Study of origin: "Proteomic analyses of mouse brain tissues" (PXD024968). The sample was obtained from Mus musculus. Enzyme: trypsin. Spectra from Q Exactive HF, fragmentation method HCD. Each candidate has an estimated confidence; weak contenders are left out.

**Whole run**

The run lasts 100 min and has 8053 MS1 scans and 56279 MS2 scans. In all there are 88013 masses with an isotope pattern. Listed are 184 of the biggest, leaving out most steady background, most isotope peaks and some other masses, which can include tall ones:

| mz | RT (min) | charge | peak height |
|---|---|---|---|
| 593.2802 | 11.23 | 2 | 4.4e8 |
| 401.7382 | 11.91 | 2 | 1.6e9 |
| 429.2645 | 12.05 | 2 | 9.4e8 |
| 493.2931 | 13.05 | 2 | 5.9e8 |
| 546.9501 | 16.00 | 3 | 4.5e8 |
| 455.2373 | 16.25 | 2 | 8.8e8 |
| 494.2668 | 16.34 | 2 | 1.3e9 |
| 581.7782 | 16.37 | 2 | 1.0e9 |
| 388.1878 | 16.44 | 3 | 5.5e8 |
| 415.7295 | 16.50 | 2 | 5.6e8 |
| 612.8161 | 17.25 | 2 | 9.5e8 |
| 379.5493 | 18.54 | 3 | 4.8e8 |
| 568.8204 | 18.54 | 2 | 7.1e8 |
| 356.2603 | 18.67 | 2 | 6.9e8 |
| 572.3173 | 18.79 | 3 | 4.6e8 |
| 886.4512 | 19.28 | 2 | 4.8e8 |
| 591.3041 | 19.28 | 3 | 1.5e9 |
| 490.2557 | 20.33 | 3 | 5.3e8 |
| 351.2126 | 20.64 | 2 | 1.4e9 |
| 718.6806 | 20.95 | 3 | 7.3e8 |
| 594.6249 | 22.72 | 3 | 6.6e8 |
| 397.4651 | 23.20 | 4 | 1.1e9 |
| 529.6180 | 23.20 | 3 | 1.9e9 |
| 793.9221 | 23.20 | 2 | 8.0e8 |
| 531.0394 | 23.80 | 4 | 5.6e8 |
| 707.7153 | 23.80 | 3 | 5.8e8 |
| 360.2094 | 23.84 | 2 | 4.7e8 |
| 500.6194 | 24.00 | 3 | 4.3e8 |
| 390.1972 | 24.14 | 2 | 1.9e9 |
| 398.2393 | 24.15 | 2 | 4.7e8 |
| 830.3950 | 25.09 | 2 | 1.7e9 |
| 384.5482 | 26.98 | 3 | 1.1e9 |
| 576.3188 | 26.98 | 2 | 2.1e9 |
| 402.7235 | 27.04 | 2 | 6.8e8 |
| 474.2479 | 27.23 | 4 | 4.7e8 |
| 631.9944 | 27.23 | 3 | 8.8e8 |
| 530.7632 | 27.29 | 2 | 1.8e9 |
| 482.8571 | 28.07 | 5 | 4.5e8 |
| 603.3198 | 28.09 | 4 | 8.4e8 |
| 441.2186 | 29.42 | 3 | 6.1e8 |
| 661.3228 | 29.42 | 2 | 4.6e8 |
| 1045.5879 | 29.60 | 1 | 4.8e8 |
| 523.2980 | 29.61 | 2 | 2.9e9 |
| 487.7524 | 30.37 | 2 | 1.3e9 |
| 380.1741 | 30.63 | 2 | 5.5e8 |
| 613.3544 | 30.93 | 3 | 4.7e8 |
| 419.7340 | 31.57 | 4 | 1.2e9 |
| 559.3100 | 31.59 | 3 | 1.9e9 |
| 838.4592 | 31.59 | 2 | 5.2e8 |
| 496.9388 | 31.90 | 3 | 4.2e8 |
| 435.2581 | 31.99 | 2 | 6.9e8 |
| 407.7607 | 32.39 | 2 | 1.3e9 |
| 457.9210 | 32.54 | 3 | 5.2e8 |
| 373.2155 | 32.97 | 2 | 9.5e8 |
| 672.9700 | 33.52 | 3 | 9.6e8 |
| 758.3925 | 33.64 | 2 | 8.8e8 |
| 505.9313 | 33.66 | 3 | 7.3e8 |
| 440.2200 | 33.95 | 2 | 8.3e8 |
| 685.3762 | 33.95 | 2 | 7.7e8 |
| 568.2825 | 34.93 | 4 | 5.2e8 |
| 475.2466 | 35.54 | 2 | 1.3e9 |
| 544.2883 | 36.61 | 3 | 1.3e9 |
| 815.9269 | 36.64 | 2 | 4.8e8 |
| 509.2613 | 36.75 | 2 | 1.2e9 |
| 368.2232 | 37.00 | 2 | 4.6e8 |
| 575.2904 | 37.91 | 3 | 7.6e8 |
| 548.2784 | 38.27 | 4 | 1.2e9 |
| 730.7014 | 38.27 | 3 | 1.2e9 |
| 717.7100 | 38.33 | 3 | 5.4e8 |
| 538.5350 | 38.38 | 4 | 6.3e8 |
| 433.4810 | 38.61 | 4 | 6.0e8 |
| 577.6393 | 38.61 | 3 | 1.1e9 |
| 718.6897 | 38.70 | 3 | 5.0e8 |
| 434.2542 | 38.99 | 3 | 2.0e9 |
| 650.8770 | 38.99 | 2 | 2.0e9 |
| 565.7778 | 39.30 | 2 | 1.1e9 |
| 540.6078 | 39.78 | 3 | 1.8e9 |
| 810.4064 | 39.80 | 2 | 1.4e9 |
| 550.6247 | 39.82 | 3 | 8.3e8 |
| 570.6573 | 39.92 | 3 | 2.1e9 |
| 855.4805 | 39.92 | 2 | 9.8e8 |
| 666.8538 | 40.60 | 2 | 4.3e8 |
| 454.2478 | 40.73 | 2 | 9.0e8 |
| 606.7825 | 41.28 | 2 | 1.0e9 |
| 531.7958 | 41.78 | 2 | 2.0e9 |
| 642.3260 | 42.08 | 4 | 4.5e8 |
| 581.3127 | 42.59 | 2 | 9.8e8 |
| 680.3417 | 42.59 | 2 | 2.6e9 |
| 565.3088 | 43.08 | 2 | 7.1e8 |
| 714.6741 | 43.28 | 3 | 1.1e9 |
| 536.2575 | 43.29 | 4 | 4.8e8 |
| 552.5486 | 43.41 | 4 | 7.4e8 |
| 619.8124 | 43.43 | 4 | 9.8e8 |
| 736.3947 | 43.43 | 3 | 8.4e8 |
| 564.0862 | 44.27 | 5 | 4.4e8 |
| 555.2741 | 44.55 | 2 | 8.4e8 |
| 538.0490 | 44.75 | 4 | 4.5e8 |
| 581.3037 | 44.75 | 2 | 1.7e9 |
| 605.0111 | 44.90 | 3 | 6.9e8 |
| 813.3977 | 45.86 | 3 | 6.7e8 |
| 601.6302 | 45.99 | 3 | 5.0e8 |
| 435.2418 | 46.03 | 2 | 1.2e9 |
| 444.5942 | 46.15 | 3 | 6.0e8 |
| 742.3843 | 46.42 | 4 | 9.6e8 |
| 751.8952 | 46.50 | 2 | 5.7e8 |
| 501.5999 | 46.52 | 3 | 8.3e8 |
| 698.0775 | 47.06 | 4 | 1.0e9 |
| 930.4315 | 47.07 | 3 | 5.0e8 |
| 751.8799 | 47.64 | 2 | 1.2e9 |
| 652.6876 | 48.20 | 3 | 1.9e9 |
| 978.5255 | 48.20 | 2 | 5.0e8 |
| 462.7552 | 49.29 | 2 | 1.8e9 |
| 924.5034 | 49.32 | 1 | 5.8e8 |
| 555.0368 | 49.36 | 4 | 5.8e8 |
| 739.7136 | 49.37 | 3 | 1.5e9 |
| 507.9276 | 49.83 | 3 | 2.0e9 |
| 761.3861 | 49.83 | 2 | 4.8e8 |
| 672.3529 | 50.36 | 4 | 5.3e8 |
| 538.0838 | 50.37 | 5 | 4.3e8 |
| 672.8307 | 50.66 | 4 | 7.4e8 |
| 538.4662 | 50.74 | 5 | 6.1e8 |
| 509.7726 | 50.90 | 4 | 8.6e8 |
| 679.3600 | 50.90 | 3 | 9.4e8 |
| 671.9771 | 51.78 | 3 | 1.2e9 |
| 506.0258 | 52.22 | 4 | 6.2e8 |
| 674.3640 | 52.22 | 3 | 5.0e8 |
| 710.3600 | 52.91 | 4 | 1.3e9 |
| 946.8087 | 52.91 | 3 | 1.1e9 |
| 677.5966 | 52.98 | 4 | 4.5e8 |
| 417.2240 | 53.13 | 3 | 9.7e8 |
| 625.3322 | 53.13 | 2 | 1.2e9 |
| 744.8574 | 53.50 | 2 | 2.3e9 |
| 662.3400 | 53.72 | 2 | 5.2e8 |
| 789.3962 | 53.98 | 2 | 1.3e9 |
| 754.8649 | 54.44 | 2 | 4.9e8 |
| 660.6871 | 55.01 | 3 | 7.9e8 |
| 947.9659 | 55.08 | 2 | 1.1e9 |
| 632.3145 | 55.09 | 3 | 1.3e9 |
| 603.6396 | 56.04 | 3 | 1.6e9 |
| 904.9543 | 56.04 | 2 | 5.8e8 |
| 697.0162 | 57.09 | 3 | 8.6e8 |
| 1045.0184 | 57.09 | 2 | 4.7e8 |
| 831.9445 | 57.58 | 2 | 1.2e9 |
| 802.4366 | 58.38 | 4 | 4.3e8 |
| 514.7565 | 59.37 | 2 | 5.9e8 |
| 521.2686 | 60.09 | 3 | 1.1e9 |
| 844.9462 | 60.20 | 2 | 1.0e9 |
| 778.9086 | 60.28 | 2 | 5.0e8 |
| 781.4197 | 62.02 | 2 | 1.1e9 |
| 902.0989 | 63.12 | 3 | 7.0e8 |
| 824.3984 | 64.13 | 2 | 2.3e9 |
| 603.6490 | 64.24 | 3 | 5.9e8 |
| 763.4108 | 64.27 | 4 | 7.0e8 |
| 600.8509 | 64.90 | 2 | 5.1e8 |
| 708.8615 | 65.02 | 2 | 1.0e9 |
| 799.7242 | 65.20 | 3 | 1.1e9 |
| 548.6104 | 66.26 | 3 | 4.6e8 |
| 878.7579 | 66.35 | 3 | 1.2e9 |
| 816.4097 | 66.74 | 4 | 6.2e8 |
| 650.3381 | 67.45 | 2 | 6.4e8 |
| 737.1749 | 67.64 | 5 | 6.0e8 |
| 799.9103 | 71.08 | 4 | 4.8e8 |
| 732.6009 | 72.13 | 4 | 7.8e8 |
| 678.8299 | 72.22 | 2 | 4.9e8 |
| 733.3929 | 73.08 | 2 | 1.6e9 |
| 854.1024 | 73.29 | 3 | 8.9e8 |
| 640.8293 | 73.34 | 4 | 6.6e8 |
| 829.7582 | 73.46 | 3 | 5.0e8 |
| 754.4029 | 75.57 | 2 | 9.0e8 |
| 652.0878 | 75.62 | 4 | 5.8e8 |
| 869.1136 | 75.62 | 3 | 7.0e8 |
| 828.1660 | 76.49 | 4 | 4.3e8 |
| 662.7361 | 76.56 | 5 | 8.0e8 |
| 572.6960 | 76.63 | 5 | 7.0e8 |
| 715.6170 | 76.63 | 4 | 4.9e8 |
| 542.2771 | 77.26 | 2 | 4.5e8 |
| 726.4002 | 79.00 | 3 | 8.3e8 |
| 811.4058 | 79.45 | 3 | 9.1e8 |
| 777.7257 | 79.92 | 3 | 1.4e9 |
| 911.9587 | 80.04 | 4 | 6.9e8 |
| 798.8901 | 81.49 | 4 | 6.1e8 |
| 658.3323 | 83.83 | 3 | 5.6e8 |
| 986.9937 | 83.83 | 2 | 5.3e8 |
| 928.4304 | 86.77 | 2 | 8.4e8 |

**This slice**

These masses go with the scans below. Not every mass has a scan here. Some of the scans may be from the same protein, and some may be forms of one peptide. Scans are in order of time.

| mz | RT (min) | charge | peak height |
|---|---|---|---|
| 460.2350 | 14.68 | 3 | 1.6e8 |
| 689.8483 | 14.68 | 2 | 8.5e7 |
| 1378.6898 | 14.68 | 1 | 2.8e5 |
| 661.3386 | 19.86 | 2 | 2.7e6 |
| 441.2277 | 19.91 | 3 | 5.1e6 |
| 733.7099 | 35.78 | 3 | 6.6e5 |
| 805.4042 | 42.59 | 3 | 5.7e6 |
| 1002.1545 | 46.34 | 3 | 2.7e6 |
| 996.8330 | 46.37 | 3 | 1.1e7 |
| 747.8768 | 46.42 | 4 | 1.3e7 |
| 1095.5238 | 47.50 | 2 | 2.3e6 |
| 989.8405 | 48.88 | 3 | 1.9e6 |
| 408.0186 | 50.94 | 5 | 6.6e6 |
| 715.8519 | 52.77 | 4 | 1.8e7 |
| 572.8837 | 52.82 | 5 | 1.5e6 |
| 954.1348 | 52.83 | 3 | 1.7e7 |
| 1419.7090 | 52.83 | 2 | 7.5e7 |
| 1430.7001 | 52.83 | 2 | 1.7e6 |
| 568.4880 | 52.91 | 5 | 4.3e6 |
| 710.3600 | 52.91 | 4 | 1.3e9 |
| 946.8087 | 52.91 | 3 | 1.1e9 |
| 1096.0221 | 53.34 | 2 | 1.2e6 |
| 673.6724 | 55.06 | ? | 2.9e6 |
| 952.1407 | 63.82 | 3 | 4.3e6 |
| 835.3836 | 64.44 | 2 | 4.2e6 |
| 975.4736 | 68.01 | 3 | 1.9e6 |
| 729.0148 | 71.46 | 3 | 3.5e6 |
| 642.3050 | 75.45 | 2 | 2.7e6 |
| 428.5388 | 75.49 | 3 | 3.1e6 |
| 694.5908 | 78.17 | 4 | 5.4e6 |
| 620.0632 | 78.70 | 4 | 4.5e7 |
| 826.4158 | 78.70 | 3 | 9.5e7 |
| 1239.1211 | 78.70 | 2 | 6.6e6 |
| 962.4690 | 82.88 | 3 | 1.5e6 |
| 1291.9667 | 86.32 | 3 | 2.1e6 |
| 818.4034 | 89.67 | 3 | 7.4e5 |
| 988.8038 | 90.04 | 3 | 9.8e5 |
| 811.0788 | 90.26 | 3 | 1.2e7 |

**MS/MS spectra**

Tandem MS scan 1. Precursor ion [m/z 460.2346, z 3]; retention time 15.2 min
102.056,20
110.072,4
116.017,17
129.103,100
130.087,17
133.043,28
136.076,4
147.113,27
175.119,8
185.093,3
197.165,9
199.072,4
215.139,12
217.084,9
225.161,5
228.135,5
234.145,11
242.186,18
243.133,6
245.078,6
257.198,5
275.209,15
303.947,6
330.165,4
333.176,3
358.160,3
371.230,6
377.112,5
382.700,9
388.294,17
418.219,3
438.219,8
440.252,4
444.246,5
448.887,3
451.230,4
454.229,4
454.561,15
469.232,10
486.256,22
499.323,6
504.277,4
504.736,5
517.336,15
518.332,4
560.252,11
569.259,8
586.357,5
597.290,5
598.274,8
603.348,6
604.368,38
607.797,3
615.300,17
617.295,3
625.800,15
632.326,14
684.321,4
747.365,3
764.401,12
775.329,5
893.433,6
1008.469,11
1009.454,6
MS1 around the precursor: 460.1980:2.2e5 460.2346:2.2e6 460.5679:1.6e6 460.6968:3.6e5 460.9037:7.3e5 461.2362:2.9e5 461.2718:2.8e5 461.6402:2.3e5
Top hit: KLEDEC[+57.0215]SELKK, 0.99
Protein: Myosin-4 (Myh4, Q5SX39) (or a close relative)
Assignments:
102.06,imm. E
129.10,y1-H2O
130.09,y1-NH3
133.04,imm. C(cam)
147.11,y1
199.07,int(SE-H2O)
215.14,int(LE-CO)
217.08,int(SE)
225.16,b2-NH3
242.19,b2
243.13,int(LE)
245.08,int(ED)
257.20,y2-H2O
275.21,y2
330.17,int(SEL)
358.16,int(LED)
371.23,b3
377.11,int(EC[+57.0215]S)
382.70,y6++
388.29,y3
438.22,y7-H2O++
454.23,precursor-H2O+++
454.56,precursor-NH3+++
469.23,b4-NH3
486.26,b4
499.32,y4-H2O
504.74,y8++
517.34,y4
560.25,y9-H2O++
569.26,y9++
586.36,y5-H2O
597.29,b5-H2O
598.27,b5-NH3
604.37,y5
607.80,b10-H2O++
615.30,b5
625.80,y10++
747.37,y6-NH3
764.40,y6
775.33,b6
893.43,y7
1008.47,y8

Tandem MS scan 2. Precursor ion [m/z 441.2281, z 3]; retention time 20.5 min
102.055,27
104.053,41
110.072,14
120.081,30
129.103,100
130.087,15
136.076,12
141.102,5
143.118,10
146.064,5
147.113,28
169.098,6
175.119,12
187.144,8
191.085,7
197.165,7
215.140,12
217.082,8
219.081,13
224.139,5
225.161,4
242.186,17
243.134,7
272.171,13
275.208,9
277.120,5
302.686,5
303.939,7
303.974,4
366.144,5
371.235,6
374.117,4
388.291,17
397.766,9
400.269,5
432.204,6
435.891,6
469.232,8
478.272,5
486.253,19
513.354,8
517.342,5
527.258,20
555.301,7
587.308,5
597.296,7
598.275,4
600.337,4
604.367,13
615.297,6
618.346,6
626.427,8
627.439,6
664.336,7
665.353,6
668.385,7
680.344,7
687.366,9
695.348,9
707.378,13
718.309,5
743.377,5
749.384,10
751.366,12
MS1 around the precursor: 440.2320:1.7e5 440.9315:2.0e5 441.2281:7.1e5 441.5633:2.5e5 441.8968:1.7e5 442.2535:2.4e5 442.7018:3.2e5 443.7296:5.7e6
Relative to scan 1, this peptide measures about 57.02 Da lighter. Recurring here: scan 1's b3, b4, b5, y1, y2, y3, y4 and y5. Shifted by that mass, divided by the ion's charge: scan 1's b6 to 718.31, y6 to 707.38, y10++ to 597.30.
Top hit: KLEDECSELKK, 0.99
Protein: Myosin-4 (Myh4, Q5SX39) (or a close relative)
Assignments:
102.06,imm. E
129.10,y1-H2O
130.09,y1-NH3
147.11,y1
225.16,b2-NH3
242.19,b2
275.21,y2
302.69,y5++
371.24,b3
374.12,int(EDE)
388.29,y3
469.23,b4-NH3
486.25,b4
517.34,y4
587.31,a5
597.30,y10++
598.28,b5-NH3
604.37,y5
615.30,b5
707.38,y6
718.31,b6

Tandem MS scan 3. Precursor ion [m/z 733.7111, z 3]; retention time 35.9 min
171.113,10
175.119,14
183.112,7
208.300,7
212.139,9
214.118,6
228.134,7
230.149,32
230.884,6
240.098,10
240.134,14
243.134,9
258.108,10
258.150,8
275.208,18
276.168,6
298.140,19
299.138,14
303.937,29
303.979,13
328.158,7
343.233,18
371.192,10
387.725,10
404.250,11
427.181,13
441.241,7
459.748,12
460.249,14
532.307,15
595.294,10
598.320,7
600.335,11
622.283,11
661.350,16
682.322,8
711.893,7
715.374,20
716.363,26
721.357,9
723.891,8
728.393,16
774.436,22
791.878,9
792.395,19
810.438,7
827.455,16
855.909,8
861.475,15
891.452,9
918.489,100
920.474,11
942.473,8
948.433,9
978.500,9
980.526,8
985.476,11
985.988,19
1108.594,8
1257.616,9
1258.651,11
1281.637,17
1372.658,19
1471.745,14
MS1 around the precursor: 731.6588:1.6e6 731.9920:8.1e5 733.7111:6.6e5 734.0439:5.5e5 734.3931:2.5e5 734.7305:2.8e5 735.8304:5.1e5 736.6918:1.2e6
Top hit: TKLEQQVDD[-18.0106]LEGSLEQEKK, 0.55; TKLEQQVDDLE[-18.0106]GSLEQEKK, 0.30; TKLEQQVD[-18.0106]DLEGSLEQEKK, 0.05
The fragments leave the site open.
Protein: Myosin-4 (Myh4, Q5SX39) (or a close relative)
Assignments for the leading candidate:
212.14,b2-H2O
228.13,int(QV)
230.15,b2
240.10,int(EQ-H2O)
243.13,int(LE)
258.11,int(EQ)
275.21,y2
343.23,b3
371.19,int(LEQ)
387.73,y6++
404.25,y3
459.75,y8++
460.25,y8++ iso1
532.31,y4
600.34,b5
661.35,y5
728.39,b6
774.44,y6
791.88,y14-NH3++
810.44,b7-NH3
827.46,b7
855.91,y15-NH3++
861.48,y7
918.49,y8
1281.64,b11
1372.66,y12

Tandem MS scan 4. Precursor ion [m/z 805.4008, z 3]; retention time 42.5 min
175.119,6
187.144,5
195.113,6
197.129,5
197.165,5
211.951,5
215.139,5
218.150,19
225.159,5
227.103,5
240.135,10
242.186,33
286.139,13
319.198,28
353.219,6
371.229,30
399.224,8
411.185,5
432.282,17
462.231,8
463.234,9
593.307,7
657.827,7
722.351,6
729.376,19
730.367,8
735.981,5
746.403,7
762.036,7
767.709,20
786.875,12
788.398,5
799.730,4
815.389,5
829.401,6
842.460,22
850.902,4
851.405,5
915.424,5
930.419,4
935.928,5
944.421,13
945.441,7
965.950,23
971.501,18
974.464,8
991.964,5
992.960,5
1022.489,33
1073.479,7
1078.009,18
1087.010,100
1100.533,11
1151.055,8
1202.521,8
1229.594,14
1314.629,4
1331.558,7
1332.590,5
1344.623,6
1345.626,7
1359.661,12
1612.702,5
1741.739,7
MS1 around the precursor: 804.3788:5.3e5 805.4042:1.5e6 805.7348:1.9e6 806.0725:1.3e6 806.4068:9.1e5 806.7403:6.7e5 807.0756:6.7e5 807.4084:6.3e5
Top hit: IKELTERAEDEEEIN[-17.0265]AELTAK, 0.70
Protein: Myosin-4 (Myh4, Q5SX39), if the peptide is right
Assignments:
187.14,int(LT-CO)
197.13,int(LT-H2O)
215.14,int(LT)
218.15,y2
225.16,b2-NH3
242.19,b2
319.20,y3
353.22,b3-H2O
371.23,b3
411.19,int(EIN[-17.0265]A)
432.28,y4
593.31,b10++
657.83,b11++
722.35,b12++
729.38,y7
767.71,y20+++
786.88,b13++
799.73,precursor-NH3+++
842.46,y8
850.90,y15++
851.41,y15++ iso1
915.42,y16++
965.95,y17++
971.50,y9
991.96,b17++
1022.49,y18++
1078.01,y19-H2O++
1087.01,y19++
1151.06,y20++
1229.59,y11
1344.62,y12
1345.63,y12 iso1

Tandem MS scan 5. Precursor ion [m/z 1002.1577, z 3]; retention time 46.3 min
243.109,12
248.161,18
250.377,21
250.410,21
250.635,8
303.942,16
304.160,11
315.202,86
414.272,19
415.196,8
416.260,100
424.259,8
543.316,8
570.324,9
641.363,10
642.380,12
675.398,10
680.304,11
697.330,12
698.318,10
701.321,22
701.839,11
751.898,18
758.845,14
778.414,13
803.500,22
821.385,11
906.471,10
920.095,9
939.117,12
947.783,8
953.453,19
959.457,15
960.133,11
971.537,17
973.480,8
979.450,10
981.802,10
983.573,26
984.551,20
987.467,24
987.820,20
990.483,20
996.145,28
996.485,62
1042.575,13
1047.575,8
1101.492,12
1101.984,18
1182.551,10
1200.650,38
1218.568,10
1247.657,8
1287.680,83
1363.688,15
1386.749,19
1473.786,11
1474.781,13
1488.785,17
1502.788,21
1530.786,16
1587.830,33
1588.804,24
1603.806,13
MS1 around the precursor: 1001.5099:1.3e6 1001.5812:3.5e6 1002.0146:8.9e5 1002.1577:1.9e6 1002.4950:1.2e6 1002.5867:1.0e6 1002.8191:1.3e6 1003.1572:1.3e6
Top hit: KALQEAHQQTLDDLQAEEDKVNTLTK plus a potassium ion in place of a proton (+37.956 Da), site not determined, 0.40
Protein: Myosin-4 (Myh4, Q5SX39) (or a close relative), if the peptide is right
Assignments:
248.16,y2
424.26,b4-NH3
570.32,b5
641.36,b6
675.40,y6
701.32,b12++
758.85,b13++
778.41,b7
803.50,y7
906.47,b8
959.46,y25+++
979.45,b17++
996.15,precursor-H2O+++
996.49,precursor-NH3+++
1047.58,y9
1101.49,b19++
1101.98,b19++ iso1
1182.55,y20++
1247.66,y11
1488.79,y13
1603.81,y14

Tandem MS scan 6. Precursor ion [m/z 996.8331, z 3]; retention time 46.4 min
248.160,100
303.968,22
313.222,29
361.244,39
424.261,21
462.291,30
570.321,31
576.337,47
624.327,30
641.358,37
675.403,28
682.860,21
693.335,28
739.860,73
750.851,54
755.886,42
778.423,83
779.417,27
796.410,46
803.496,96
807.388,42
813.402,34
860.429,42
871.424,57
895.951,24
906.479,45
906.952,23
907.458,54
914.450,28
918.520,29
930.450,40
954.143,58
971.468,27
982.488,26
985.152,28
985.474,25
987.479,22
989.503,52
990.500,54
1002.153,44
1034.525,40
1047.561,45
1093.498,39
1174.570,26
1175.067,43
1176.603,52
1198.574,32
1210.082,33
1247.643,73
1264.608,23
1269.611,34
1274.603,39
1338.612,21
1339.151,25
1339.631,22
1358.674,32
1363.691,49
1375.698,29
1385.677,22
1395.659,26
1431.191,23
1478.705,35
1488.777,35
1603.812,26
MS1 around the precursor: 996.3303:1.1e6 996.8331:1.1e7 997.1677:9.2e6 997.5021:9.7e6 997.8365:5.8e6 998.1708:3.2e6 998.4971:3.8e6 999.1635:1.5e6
Top hit: KALQEAHQQTLDDLQAEEDKVNTLTK with a sodium ion in place of a proton (+21.982 Da) (unlocalised), 0.90
Protein: Myosin-4 (Myh4, Q5SX39) (or a close relative)
Assignments:
248.16,y2
313.22,b3
361.24,y3
424.26,b4-NH3
462.29,y4
570.32,b5
576.34,y5
624.33,y11++
641.36,b6
675.40,y6
693.34,b12++
750.85,b13++
778.42,b7
803.50,y7
807.39,b14++
871.42,b15++
906.48,b8
906.95,b16++
918.52,y8
930.45,y24+++
971.47,b17++
1034.53,b9
1047.56,y9
1093.50,b19++
1174.57,y20++
1175.07,y20++ iso1
1176.60,y10
1198.57,b21-NH3++
1210.08,y21++
1247.64,y11
1274.60,y22++
1358.67,y12-NH3
1375.70,y12
1385.68,b12
1488.78,y13
1603.81,y14

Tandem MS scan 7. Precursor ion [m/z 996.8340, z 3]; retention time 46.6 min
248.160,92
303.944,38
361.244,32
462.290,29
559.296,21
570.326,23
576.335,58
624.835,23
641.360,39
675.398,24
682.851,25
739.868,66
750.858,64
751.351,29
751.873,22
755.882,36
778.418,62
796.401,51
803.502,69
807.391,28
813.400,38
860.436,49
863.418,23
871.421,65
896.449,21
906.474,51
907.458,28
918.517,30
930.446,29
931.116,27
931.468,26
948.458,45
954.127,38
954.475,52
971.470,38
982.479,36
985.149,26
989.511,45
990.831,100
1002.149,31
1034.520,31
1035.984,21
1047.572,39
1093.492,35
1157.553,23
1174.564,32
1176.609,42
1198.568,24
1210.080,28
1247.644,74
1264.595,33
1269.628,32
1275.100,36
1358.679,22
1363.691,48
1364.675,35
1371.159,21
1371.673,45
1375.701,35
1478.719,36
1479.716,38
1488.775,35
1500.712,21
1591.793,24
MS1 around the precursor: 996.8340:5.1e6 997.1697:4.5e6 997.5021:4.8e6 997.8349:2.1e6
Same precursor as scan 6 and at about the same time. A modification may sit on another residue here, which would move the fragments between the two sites. Shared peaks include scan 6's y8, y9, y10, y11, y12, y13, y20++ and y21++.
Top hit: KALQEAHQQTLDDLQAEEDKVNTLTK with a sodium ion in place of a proton (+21.982 Da); the site is not settled, 0.90
Protein: Myosin-4 (Myh4, Q5SX39) (or a close relative)
Assignments:
248.16,y2
361.24,y3
462.29,y4
559.30,b10-H2O++
570.33,b5
576.34,y5
624.84,b11++
641.36,b6
675.40,y6
750.86,b13++
778.42,b7
803.50,y7
807.39,b14++
813.40,y14++
871.42,b15++
906.47,b8
918.52,y8
954.13,y25+++
971.47,b17++
990.83,precursor-H2O+++
1034.52,b9
1035.98,b18++
1047.57,y9
1093.49,b19++
1157.55,b20++
1174.56,y20++
1176.61,y10
1198.57,b21-NH3++
1210.08,y21++
1247.64,y11
1358.68,y12-NH3
1363.69,b12
1371.16,b24++
1375.70,y12
1488.78,y13
1500.71,b13

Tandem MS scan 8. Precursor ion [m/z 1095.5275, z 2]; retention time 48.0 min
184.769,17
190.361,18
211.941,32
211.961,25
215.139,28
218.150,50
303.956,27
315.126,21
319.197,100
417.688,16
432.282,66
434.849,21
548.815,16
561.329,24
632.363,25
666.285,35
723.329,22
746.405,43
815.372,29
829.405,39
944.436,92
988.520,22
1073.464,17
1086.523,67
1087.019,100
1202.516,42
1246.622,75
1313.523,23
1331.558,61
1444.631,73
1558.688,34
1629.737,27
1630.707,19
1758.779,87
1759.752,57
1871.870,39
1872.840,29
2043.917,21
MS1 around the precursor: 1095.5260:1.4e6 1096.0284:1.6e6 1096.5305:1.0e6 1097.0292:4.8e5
Top hit: ELTERAEDEEEINAELTAK, 0.99
Protein: Myosin-4 (Myh4, Q5SX39)
Assignments:
215.14,a2
218.15,y2
319.20,y3
432.28,y4
561.33,y5
632.36,y6
666.29,b11++
746.41,y7
815.37,b14++
829.41,b7
944.44,b8
988.52,y9
1073.46,b9
1086.52,precursor-H2O++
1087.02,precursor-NH3++
1202.52,b10
1246.62,y11
1331.56,b11
1444.63,b12
1558.69,b13
1629.74,b14
1758.78,b15
1871.87,b16
2043.92,b18

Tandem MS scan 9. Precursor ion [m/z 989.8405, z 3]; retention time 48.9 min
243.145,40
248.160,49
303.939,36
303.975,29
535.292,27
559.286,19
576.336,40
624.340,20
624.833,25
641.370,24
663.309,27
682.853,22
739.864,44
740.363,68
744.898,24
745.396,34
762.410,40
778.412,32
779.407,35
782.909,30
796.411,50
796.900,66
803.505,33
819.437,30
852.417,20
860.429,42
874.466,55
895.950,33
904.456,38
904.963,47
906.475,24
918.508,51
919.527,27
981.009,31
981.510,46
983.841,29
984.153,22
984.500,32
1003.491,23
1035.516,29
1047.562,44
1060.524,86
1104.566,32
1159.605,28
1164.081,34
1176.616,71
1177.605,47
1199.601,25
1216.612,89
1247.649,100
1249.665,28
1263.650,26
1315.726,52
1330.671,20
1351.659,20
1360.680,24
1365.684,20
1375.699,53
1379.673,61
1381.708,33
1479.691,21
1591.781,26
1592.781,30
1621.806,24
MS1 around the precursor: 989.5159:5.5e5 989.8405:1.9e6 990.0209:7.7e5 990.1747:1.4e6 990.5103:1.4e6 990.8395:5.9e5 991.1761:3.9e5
Top hit: KALQEAHQQTLDDLQAEEDKVNTLTK via the M+1 peak, 0.55; KALQEAHQQ[+0.9840]TLDDLQAEEDKVNTLTK, 0.30
The 1 Da shift has two readings: isotope or deamidation.
Protein: Myosin-4 (Myh4, Q5SX39) (or a close relative)
Assignments for the leading candidate:
248.16,y2
559.29,b10-H2O++
576.34,y5
624.34,b6-NH3
624.83,b11++
641.37,b6
739.86,b13++
740.36,b13++ iso1
744.90,y13++
745.40,y13++ iso1
778.41,b7
796.41,b14++
803.51,y7
860.43,b15++
895.95,b16++
906.48,b8
918.51,y8
983.84,precursor-NH3+++
1047.56,y9
1159.61,y10-NH3
1176.62,y10
1247.65,y11
1351.66,b24-NH3++
1375.70,y12
1591.78,b14
1592.78,b14 iso1

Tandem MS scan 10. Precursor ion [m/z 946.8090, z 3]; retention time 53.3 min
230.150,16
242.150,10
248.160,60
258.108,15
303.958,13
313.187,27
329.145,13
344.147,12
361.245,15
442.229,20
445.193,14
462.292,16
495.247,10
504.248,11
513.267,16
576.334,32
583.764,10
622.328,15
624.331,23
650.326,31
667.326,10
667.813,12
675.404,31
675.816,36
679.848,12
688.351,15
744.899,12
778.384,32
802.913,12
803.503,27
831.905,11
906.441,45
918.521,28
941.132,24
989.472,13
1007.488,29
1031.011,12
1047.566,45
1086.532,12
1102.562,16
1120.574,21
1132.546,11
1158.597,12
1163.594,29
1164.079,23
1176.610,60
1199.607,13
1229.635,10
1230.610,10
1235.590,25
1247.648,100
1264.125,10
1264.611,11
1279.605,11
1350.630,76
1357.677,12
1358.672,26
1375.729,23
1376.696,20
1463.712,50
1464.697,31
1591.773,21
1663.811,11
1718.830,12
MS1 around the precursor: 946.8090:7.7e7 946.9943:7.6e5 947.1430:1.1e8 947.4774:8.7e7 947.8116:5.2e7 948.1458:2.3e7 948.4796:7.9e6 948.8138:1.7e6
Relative to scan 6, this peptide measures about 150.07 Da lighter. Recurring here: scan 6's y5, y6, y7, y8, y9, y10, y11 and y11++. Shifted by that mass, divided by the ion's charge: scan 6's b12 to 1235.59 (b11 here), b13++ to 675.82 (b12++ here), b16++ to 831.91 (b15++ here).
Top hit: ALQEAHQQTLDDLQAEEDKVNTLTK, 0.99
Protein: Myosin-4 (Myh4, Q5SX39) (or a close relative)
Assignments:
230.15,y2-H2O
242.15,int(LQ)
248.16,y2
258.11,int(QE)
313.19,b3
329.15,int(QEA)
344.15,int(LDD)
361.25,y3
442.23,b4
445.19,int(TLDD)
462.29,y4
504.25,b9++
513.27,b5
576.33,y5
622.33,a6
624.33,y11++
650.33,b6
675.40,y6
675.82,b12++
679.85,y12-NH3++
688.35,y12++
744.90,y13++
778.38,b7
803.50,y7
831.91,b15++
906.44,b8
918.52,y8
941.13,precursor-NH3+++
989.47,b9-H2O
1007.49,b9
1031.01,y18++
1047.57,y9
1086.53,y19-NH3++
1102.56,b10-H2O
1120.57,b10
1158.60,y10-H2O
1176.61,y10
1229.64,y11-H2O
1230.61,y11-NH3
1235.59,b11
1247.65,y11
1350.63,b12
1358.67,y12-NH3
1463.71,b13
1591.77,b14
1718.83,y15

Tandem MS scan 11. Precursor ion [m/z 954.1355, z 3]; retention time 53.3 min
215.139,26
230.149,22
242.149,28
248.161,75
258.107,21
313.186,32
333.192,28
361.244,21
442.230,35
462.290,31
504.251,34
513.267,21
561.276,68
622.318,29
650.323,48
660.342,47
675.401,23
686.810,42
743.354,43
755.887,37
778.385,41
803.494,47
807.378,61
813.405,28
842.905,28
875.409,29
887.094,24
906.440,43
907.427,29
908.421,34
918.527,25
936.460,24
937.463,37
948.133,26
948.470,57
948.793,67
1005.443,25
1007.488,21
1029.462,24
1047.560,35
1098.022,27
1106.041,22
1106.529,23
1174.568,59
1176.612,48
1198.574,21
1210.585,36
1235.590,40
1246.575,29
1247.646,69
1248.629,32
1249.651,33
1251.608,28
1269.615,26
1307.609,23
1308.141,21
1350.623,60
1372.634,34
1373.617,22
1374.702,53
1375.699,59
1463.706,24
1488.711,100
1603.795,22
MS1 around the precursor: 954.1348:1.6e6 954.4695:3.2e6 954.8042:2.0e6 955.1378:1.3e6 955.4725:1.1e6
Relative to scan 10, this peptide measures about 21.98 Da heavier. Shared peaks include scan 10's y3, y4, y6, y7, y8, y9, y10 and y11. Shifted by that mass, divided by the ion's charge: scan 10's b12 to 1372.63, b12++ to 686.81, b15++ to 842.91.
Top hit: ALQEAHQQTLDDLQAEEDKVNTLTK plus a sodium ion in place of a proton (+21.982 Da), site not determined, 0.90
Protein: Myosin-4 (Myh4, Q5SX39) (or a close relative)
Assignments:
215.14,int(TL)
230.15,y2-H2O
242.15,int(LQ)
248.16,y2
258.11,int(QE)
313.19,b3
361.24,y3
442.23,b4
462.29,y4
504.25,b9++
513.27,b5
650.32,b6
675.40,y6
686.81,b12++
743.35,b13++
778.39,b7
803.49,y7
807.38,b14++
813.41,y14++
842.91,b15++
906.44,b8
907.43,b16++
918.53,y8
948.13,precursor-H2O+++
948.47,precursor-NH3+++
1007.49,b9
1029.46,b18++
1047.56,y9
1106.04,y19++
1174.57,y20++
1176.61,y10
1235.59,b11
1247.65,y11
1372.63,b12
1375.70,y12

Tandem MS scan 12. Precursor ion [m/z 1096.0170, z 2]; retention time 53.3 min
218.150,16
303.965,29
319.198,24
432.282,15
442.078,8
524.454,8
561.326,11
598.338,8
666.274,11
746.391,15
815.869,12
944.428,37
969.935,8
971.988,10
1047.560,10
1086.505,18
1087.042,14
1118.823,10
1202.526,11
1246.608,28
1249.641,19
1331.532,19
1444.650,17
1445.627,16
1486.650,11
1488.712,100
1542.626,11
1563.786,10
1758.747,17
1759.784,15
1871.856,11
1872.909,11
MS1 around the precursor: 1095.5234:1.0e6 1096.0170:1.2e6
Top hit: ELTERAEDEEEINAELTAK via the M+1 peak, 0.40
Protein: Myosin-4 (Myh4, Q5SX39), if the peptide is right
Assignments:
218.15,y2
319.20,y3
432.28,y4
561.33,y5
666.27,b11++
746.39,y7
944.43,b8
1086.51,precursor-H2O++
1202.53,b10
1246.61,y11
1444.65,b12
1758.75,b15
1871.86,b16

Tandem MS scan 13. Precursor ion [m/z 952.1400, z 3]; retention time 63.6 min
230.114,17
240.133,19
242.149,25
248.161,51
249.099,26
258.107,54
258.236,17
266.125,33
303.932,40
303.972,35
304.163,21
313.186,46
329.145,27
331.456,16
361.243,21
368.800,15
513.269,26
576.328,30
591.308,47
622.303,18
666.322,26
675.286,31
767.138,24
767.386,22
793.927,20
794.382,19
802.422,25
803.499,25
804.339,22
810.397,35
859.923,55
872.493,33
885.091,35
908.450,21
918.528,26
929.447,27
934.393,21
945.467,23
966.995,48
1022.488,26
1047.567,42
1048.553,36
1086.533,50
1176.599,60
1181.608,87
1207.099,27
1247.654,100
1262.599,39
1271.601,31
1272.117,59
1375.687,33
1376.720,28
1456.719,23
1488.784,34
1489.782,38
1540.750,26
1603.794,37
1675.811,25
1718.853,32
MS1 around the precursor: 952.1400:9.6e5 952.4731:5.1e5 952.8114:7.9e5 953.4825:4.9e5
Relative to scan 10, this peptide measures about 15.99 Da heavier. The peaks in common include that scan's y3, y5, y7, y8, y9, y10, y11 and y15. Moved by the same mass: that scan's b6 to 666.32, b7 to 794.38.
Top hit: ALQEAH[+15.9949]QQTLDDLQAEEDKVNTLTK, 0.90
Protein: Myosin-4 (Myh4, Q5SX39) (or a close relative)
Assignments:
230.11,int(QT)
242.15,int(LQ)
248.16,y2
258.11,int(QE)
313.19,b3
329.15,int(QEA)
361.24,y3
513.27,b5
576.33,y5
666.32,b6
794.38,b7
802.42,y14++
803.50,y7
859.92,y15++
918.53,y8
967.00,y17++
1022.49,y18-NH3++
1047.57,y9
1086.53,y19-NH3++
1176.60,y10
1207.10,y21++
1247.65,y11
1262.60,y22-H2O++
1271.60,y22++
1375.69,y12
1488.78,y13
1489.78,y13 iso1
1603.79,y14
1718.85,y15

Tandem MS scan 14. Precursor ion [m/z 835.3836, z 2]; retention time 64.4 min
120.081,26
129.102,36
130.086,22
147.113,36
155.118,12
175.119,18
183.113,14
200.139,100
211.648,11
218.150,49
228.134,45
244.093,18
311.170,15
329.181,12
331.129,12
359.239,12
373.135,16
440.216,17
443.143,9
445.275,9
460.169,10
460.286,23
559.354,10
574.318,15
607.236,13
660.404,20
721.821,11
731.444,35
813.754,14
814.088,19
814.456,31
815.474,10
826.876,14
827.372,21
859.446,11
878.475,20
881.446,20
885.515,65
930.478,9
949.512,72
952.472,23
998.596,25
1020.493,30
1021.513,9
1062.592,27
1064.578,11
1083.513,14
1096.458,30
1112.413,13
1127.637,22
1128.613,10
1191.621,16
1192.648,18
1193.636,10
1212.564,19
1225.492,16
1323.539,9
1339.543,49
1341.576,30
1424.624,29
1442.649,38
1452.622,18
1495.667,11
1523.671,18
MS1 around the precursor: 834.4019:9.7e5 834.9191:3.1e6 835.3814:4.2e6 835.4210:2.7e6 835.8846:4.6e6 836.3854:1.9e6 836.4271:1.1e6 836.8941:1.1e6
Top hit: NLTEEMAGLDENIAK with a sodium ion in place of a proton (+21.982 Da); the site is not settled, 0.90
Protein: Myosin-4 (Myh4, Q5SX39) (or a close relative)
Assignments:
129.10,y1-H2O
130.09,y1-NH3
147.11,y1
200.14,a2
218.15,y2
228.13,b2
244.09,int(EN)
311.17,b3-H2O
329.18,b3
440.22,b4-H2O
445.28,y4
574.32,y5
721.82,y13++
826.88,precursor-NH3++
827.37,precursor-NH3++ iso1
859.45,y8
930.48,y9
1096.46,b10
1212.56,y11
1225.49,b11
1339.54,b12
1341.58,y12
1424.62,y13-H2O
1442.65,y13
1452.62,b13
1495.67,a14
1523.67,b14

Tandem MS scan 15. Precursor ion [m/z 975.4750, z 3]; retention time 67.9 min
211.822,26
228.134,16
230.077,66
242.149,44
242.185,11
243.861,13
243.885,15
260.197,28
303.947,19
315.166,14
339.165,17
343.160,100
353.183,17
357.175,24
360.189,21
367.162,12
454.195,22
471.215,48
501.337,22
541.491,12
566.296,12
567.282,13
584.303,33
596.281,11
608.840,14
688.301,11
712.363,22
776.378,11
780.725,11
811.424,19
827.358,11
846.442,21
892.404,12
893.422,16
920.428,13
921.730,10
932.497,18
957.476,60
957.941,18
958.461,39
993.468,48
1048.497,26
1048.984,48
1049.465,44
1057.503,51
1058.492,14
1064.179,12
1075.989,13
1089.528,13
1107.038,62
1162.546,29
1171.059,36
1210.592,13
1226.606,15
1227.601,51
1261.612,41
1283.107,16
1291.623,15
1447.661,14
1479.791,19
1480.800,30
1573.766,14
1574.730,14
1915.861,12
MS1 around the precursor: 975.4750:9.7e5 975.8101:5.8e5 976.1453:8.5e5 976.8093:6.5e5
Top hit: NDLQLQVQAEAD[-18.0106]GLADAEERC[+57.0215]DQLIK, 0.70; NDLQLQVQAEADGLAD[-18.0106]AEERC[+57.0215]DQLIK, 0.10
The fragments leave the site open.
Protein: Myosin-4 (Myh4, Q5SX39)
Assignments for the leading candidate:
228.13,int(QV)
230.08,b2
242.15,int(LQ)
242.19,y2-H2O
260.20,y2
315.17,a3
339.17,int(AD[-18.0106]GL)
343.16,b3
357.18,int(DLQ)
454.20,b4-NH3
471.22,b4
501.34,y4
566.30,b5-H2O
567.28,b5-NH3
584.30,b5
712.36,b6
811.42,b7
893.42,y16++
932.50,y7
957.94,y17++
993.47,y18++
1048.50,y19-H2O++
1048.98,y19-NH3++
1057.50,y19++
1107.04,y20++
1162.55,y21-NH3++
1171.06,y21++
1210.59,b11
1227.60,y22++
1261.61,y10
1283.11,y23-NH3++
1291.62,y23++
1447.66,y12

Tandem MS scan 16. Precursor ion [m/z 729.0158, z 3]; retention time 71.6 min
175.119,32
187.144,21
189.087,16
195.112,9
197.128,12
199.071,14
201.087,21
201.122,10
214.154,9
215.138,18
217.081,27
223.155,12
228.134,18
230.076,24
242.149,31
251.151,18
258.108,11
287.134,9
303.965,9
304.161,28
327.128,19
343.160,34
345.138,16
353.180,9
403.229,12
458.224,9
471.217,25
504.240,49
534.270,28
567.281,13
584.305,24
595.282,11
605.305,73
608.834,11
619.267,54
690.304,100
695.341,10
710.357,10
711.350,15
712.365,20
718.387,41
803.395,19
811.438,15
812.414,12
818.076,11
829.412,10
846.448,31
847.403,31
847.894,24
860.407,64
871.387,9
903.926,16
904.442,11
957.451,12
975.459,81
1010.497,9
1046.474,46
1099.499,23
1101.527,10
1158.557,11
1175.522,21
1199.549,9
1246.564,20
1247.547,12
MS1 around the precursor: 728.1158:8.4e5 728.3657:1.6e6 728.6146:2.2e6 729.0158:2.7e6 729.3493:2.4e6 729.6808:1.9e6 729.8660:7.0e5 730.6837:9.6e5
Top hit: NDLQLQVQAEADGLADAEER, 0.99
Protein: Myosin-4 (Myh4, Q5SX39)
Assignments:
175.12,y1
201.09,int(AE)
214.15,int(LQ-CO)
228.13,int(QV)
230.08,b2
242.15,int(LQ)
258.11,int(ADA)
287.13,y2-NH3
304.16,y2
343.16,b3
471.22,b4
504.24,y4
567.28,b5-NH3
584.31,b5
619.27,y5
690.30,y6
695.34,b6-NH3
712.37,b6
803.40,y7
811.44,b7
860.41,y8
1046.47,y10
1175.52,y11
1246.56,y12

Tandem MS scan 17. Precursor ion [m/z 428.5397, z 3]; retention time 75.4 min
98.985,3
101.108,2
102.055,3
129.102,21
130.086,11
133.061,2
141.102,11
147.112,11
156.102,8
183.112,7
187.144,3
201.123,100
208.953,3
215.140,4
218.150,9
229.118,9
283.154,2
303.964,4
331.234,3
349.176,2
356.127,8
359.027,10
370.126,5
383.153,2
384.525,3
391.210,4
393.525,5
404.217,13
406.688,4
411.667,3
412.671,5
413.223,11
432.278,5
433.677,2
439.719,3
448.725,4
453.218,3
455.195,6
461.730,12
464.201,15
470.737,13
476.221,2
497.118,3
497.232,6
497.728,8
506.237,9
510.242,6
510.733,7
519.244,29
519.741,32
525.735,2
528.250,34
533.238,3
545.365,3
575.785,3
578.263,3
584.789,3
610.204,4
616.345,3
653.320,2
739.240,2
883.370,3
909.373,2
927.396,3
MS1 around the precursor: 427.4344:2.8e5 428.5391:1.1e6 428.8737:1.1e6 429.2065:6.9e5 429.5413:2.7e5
Top hit: DIDDLELTLAK + a calcium ion in place of two protons (+37.947 Da) (site open), 0.90
Protein: Myosin-4 (Myh4, Q5SX39) (or a close relative)
Assignments:
101.11,imm. K
102.06,imm. E
129.10,y1-H2O
130.09,y1-NH3
147.11,y1
187.14,int(LT-CO)
201.12,a2
215.14,int(LT)
218.15,y2
229.12,b2
331.23,y3
432.28,y4
461.73,y8-H2O++
470.74,y8++
497.12,b4
519.24,y9-H2O++
519.74,y9-NH3++
528.25,y9++
545.37,y5
575.79,y10-H2O++
584.79,y10++
610.20,b5
739.24,b6

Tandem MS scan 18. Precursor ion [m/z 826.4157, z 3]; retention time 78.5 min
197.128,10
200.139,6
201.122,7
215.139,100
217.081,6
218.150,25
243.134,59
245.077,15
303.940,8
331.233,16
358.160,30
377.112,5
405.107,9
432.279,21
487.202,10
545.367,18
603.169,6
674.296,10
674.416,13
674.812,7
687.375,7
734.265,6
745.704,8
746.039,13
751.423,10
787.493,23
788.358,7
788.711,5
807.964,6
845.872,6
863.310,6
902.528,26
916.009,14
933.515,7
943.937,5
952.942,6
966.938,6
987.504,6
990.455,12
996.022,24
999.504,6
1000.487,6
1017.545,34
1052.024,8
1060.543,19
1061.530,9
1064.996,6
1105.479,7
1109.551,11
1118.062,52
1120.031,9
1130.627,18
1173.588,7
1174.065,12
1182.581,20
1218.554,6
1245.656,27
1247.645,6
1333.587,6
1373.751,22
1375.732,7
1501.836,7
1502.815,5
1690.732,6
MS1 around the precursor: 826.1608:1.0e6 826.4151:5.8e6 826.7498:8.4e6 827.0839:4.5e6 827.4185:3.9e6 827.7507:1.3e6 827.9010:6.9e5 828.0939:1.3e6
Relative to scan 17, this peptide measures about 1193.63 Da heavier. The peaks in common include that scan's y2, y3, y4 and y5. Shifted by that mass: scan 17's b4 to 1690.73 (b14 here).
Top hit: LEDEC[+57.0215]SELKKDIDDLELTLAK, 0.99
Protein: Myosin-4 (Myh4, Q5SX39) (or a close relative)
Assignments:
200.14,y2-H2O
201.12,y2-NH3
215.14,a2
217.08,int(SE)
218.15,y2
243.13,b2
245.08,int(ED)
331.23,y3
358.16,b3
377.11,int(EC[+57.0215]S)
405.11,int(DEC[+57.0215])
432.28,y4
487.20,b4
545.37,y5
674.30,b11++
674.42,y6
687.38,y12++
734.27,b6
745.70,y19+++
746.04,y19+++ iso1
751.42,y13++
787.49,y7
788.36,b13++
807.96,y14++
845.87,b14++
863.31,b7
902.53,y8
916.01,y16++
966.94,b16++
987.50,y17-NH3++
996.02,y17++
1017.55,y9
1052.02,y18-NH3++
1060.54,y18++
1065.00,b18-H2O++
1109.55,y19-NH3++
1118.06,y19++
1130.63,y10
1173.59,y20-H2O++
1174.07,y20-NH3++
1182.58,y20++
1245.66,y11
1373.75,y12
1501.84,y13
1690.73,b14

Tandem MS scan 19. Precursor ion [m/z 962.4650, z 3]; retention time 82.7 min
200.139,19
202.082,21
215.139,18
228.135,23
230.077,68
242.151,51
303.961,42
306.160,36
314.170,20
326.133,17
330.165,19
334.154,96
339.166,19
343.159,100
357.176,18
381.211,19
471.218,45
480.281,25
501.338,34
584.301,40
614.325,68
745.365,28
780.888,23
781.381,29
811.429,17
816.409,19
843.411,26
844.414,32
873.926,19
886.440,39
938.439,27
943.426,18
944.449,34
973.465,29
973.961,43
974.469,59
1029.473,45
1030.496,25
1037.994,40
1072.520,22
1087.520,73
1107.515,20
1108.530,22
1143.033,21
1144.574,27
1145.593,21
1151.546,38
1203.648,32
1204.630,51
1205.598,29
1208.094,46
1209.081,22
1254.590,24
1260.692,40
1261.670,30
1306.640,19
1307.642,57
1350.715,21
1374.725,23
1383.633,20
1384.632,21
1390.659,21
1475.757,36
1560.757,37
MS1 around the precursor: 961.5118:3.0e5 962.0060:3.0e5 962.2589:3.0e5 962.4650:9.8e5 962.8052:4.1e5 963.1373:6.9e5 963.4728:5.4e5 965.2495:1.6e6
Against scan 16, this peptide measures about 700.35 Da heavier. The peaks in common include scan 16's b2, b3, b4, b5 and b7. Moved by the same mass: that scan's y6 to 1390.66 (y12 here), y8 to 1560.76 (y14 here).
Top hit: NDLQLQVQAEADGLADAEERCDQLIK, 0.90
Protein: Myosin-4 (Myh4, Q5SX39)
Assignments:
202.08,a2
230.08,b2
242.15,int(GLA)
326.13,b3-NH3
343.16,b3
357.18,int(DLQ)
471.22,b4
501.34,y4
584.30,b5
780.89,y14++
811.43,b7
873.93,y16++
938.44,y17++
973.96,y18++
974.47,y18++ iso1
1029.47,y19-NH3++
1037.99,y19++
1087.52,y20++
1143.03,y21-NH3++
1151.55,y21++
1208.09,y22++
1390.66,y12
1560.76,y14

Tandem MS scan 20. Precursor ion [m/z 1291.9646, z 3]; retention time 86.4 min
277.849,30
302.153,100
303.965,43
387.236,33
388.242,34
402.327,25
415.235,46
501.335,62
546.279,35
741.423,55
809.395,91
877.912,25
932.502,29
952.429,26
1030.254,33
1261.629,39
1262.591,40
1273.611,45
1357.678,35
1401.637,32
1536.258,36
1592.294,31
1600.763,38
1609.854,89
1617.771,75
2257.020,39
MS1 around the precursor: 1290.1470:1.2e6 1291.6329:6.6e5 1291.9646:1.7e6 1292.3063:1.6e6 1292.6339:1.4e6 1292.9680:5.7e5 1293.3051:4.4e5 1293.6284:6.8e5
Top hit: MVALMQEKNDLQLQ[+0.9840]VQAEADGLADAEERC[+57.0215]DQLIK, 0.30; MVALMQEKNDLQLQVQ[+0.9840]AEADGLADAEERC[+57.0215]DQLIK, 0.30; MVALMQEKNDLQ[+0.9840]LQVQAEADGLADAEERC[+57.0215]DQLIK, 0.20
The fragments leave the site open.
Protein: Myosin-4 (Myh4, Q5SX39), if the peptide is right
Assignments for the leading candidate:
302.15,b3
415.24,b4
501.34,y4
546.28,b5
809.40,y14++
932.50,y7
1261.63,y10
1273.61,b11
1357.68,y24++
1536.26,y27++
1600.76,y28++
1617.77,y14

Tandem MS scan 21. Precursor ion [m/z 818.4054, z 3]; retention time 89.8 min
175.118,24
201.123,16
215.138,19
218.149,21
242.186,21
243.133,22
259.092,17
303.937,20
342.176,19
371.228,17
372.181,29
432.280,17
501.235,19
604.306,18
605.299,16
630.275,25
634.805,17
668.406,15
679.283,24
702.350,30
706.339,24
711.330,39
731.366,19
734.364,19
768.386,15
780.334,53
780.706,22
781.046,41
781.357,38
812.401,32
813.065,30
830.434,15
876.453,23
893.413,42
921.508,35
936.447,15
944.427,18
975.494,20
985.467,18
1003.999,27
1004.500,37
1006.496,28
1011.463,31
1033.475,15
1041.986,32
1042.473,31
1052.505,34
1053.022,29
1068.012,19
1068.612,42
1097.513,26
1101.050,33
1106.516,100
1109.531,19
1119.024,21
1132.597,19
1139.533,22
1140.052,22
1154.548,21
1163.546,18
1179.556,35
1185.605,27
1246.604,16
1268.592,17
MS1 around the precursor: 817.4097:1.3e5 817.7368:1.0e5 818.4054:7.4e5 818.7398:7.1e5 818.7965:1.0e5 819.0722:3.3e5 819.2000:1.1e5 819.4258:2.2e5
Top hit: IKELTERAEDEEEINAELTAK, carrying a sodium ion in place of a proton (+21.982 Da) at an undetermined site, 0.40
Protein: Myosin-4 (Myh4, Q5SX39), if the peptide is right
Assignments:
201.12,y2-NH3
218.15,y2
242.19,b2
371.23,b3
432.28,y4
634.81,y11++
768.39,y7
780.71,y20+++
781.05,y20+++ iso1
812.40,precursor-H2O+++
1011.46,b17++
1033.48,y18-NH3++
1041.99,y18++
1068.01,b18++
1097.51,y19-H2O++
1106.52,y19++
1109.53,b19-H2O++
1185.61,b10
1268.59,y11

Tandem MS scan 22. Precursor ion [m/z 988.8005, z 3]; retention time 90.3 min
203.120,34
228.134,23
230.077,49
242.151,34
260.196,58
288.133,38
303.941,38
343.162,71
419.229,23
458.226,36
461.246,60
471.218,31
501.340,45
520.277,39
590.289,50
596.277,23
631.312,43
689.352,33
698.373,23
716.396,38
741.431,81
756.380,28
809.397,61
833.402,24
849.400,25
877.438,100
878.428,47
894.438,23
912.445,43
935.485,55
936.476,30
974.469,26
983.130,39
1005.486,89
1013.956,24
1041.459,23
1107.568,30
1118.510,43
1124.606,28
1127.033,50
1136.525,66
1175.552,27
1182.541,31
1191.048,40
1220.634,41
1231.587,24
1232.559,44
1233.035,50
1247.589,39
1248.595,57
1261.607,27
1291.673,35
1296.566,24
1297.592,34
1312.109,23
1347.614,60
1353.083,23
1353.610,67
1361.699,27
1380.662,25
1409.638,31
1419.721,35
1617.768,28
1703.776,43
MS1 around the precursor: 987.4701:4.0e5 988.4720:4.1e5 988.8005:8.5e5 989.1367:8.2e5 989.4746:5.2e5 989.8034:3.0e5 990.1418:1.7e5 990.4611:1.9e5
Top hit: NDLQLQVQAEADGLADAEERC[+57.0215]DQLIK and a sodium ion in place of a proton (+21.982 Da), position not fixed by the fragments, 0.40
Protein: Myosin-4 (Myh4, Q5SX39), if the peptide is right
Assignments:
230.08,b2
242.15,int(GLA)
260.20,y2
343.16,b3
471.22,b4
501.34,y4
631.31,y10++
809.40,y14++
912.45,y24+++
983.13,precursor-NH3+++
1118.51,y20-NH3++
1127.03,y20++
1182.54,y21-NH3++
1191.05,y21++
1247.59,y22++
1261.61,y10
1296.57,b23++
1347.61,b12
1353.08,b24++
1409.64,b25++
1617.77,y14
1703.78,b16

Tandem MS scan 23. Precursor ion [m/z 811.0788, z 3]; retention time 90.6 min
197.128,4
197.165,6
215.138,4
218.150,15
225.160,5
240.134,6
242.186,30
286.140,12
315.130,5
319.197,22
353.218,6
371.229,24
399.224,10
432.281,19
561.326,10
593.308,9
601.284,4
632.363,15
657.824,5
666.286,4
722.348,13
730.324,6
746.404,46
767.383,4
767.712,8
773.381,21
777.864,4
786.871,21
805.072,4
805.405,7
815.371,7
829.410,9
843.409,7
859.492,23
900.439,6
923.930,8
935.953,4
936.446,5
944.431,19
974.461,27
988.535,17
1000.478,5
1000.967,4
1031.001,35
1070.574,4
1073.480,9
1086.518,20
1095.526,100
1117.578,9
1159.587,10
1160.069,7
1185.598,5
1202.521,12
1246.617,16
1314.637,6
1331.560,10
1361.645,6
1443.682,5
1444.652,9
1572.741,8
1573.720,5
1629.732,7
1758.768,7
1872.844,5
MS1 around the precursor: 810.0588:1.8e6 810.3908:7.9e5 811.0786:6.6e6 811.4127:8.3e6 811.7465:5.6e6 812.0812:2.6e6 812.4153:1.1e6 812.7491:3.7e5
Against scan 8, the neutral mass is about 241.17 Da heavier. Shared peaks include scan 8's y2, y3, y4, y5, y6, y7, y9 and y11. Moved by the same mass: that scan's b7 to 1070.57 (b9 here), b8 to 1185.60 (b10 here), b9 to 1314.64 (b11 here), b10 to 1443.68 (b12 here), b11 to 1572.74 (b13 here).
Top hit: IKELTERAEDEEEINAELTAK, 0.99
Protein: Myosin-4 (Myh4, Q5SX39)
Assignments:
197.13,int(LT-H2O)
215.14,int(LT)
218.15,y2
225.16,b2-NH3
242.19,b2
315.13,int(NAE)
319.20,y3
353.22,b3-H2O
371.23,b3
432.28,y4
561.33,y5
593.31,b10++
632.36,y6
657.82,b11++
722.35,b12++
746.40,y7
773.38,y20+++
777.86,b13-H2O++
786.87,b13++
805.07,precursor-H2O+++
805.41,precursor-NH3+++
843.41,b14++
859.49,y8
900.44,b15++
923.93,y16++
935.95,b16++
936.45,b16++ iso1
974.46,y17++
988.54,y9
1000.48,b17++
1031.00,y18++
1070.57,b9
1086.52,y19-H2O++
1095.53,y19++
1117.58,y10
1159.59,y20++
1185.60,b10
1246.62,y11
1314.64,b11
1361.65,y12
1443.68,b12
1572.74,b13

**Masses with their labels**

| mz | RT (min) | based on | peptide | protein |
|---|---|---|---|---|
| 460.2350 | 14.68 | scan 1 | KLEDEC[+57.0215]SELKK | Myh4 (or a close relative) |
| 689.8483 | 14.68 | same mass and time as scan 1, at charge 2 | KLEDEC[+57.0215]SELKK | Myh4 (or a close relative) |
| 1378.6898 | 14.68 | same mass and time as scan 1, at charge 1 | KLEDEC[+57.0215]SELKK | Myh4 (or a close relative) |
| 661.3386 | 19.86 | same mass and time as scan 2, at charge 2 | KLEDECSELKK | Myh4 (or a close relative) |
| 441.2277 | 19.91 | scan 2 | KLEDECSELKK | Myh4 (or a close relative) |
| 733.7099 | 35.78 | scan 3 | TKLEQQVDD[-18.0106]LEGSLEQEKK (site uncertain) | Myh4 (or a close relative) |
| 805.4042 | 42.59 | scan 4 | IKELTERAEDEEEIN[-17.0265]AELTAK (uncertain) | Myh4, if the peptide is right |
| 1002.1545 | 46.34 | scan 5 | KALQEAHQQTLDDLQAEEDKVNTLTK with a potassium ion in place of a proton (+37.956 Da) (unlocalised) (only a guess) | Myh4 (or a close relative), if the peptide is right |
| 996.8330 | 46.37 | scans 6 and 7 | KALQEAHQQTLDDLQAEEDKVNTLTK + a sodium ion in place of a proton (+21.982 Da) (site open) | Myh4 (or a close relative) |
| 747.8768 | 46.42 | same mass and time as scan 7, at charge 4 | KALQEAHQQTLDDLQAEEDKVNTLTK + a sodium ion in place of a proton (+21.982 Da) (site open) | Myh4 (or a close relative) |
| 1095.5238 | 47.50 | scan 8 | ELTERAEDEEEINAELTAK | Myh4 |
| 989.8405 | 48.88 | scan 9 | KALQEAHQQTLDDLQAEEDKVNTLTK via the M+1 peak (uncertain) | Myh4 (or a close relative) |
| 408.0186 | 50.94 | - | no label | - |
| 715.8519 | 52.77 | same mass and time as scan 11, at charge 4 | ALQEAHQQTLDDLQAEEDKVNTLTK and a sodium ion in place of a proton (+21.982 Da), position not fixed by the fragments | Myh4 (or a close relative) |
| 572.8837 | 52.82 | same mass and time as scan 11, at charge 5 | ALQEAHQQTLDDLQAEEDKVNTLTK, carrying a sodium ion in place of a proton (+21.982 Da) at an undetermined site | Myh4 (or a close relative) |
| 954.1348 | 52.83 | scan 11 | ALQEAHQQTLDDLQAEEDKVNTLTK and a sodium ion in place of a proton (+21.982 Da), position not fixed by the fragments | Myh4 (or a close relative) |
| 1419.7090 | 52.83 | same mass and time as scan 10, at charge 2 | ALQEAHQQTLDDLQAEEDKVNTLTK | Myh4 (or a close relative) |
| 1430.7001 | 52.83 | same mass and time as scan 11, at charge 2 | ALQEAHQQTLDDLQAEEDKVNTLTK and a sodium ion in place of a proton (+21.982 Da), position not fixed by the fragments | Myh4 (or a close relative) |
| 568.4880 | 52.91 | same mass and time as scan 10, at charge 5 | ALQEAHQQTLDDLQAEEDKVNTLTK | Myh4 (or a close relative) |
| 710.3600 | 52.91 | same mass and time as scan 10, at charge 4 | ALQEAHQQTLDDLQAEEDKVNTLTK | Myh4 (or a close relative) |
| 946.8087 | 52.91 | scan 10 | ALQEAHQQTLDDLQAEEDKVNTLTK | Myh4 (or a close relative) |
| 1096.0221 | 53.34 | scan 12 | ELTERAEDEEEINAELTAK via the M+1 peak (only a guess) | Myh4, if the peptide is right |
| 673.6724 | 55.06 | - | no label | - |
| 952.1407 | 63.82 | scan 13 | ALQEAH[+15.9949]QQTLDDLQAEEDKVNTLTK | Myh4 (or a close relative) |
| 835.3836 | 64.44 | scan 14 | NLTEEMAGLDENIAK + a sodium ion in place of a proton (+21.982 Da) (site open) | Myh4 (or a close relative) |
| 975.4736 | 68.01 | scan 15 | NDLQLQVQAEAD[-18.0106]GLADAEERC[+57.0215]DQLIK (site uncertain) | Myh4 |
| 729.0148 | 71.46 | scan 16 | NDLQLQVQAEADGLADAEER | Myh4 |
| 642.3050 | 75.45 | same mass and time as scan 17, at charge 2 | DIDDLELTLAK plus a calcium ion in place of two protons (+37.947 Da), site not determined | Myh4 (or a close relative) |
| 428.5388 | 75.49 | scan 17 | DIDDLELTLAK with a calcium ion in place of two protons (+37.947 Da) (unlocalised) | Myh4 (or a close relative) |
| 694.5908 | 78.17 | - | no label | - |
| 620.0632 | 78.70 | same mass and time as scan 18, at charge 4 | LEDEC[+57.0215]SELKKDIDDLELTLAK | Myh4 (or a close relative) |
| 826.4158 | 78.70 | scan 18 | LEDEC[+57.0215]SELKKDIDDLELTLAK | Myh4 (or a close relative) |
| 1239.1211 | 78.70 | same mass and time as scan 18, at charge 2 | LEDEC[+57.0215]SELKKDIDDLELTLAK | Myh4 (or a close relative) |
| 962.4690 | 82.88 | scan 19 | NDLQLQVQAEADGLADAEERCDQLIK | Myh4 |
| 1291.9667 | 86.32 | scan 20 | MVALMQEKNDLQLQ[+0.9840]VQAEADGLADAEERC[+57.0215]DQLIK (only a guess) | Myh4, if the peptide is right |
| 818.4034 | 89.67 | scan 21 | IKELTERAEDEEEINAELTAK with a sodium ion in place of a proton (+21.982 Da) (unlocalised) (only a guess) | Myh4, if the peptide is right |
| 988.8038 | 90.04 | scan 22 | NDLQLQVQAEADGLADAEERC[+57.0215]DQLIK + a sodium ion in place of a proton (+21.982 Da) (site open) (only a guess) | Myh4, if the peptide is right |
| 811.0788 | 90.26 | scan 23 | IKELTERAEDEEEINAELTAK | Myh4 |

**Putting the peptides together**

- Scans 1, 2, 3, 6, 7, 8, 9, 10, 11, 13, 14, 15, 16, 17, 18, 19 and 23: 11 peptides of Myosin-4 (Myh4, Q5SX39). These scans cover residues 889-914, 923-943, 946-967, 981-995, 1001-1026 and 1029-1047 of its 1939 residues. 7 of the peptides could also come from a close relative. Scans 4, 5, 12, 20, 21 and 22 may belong here too.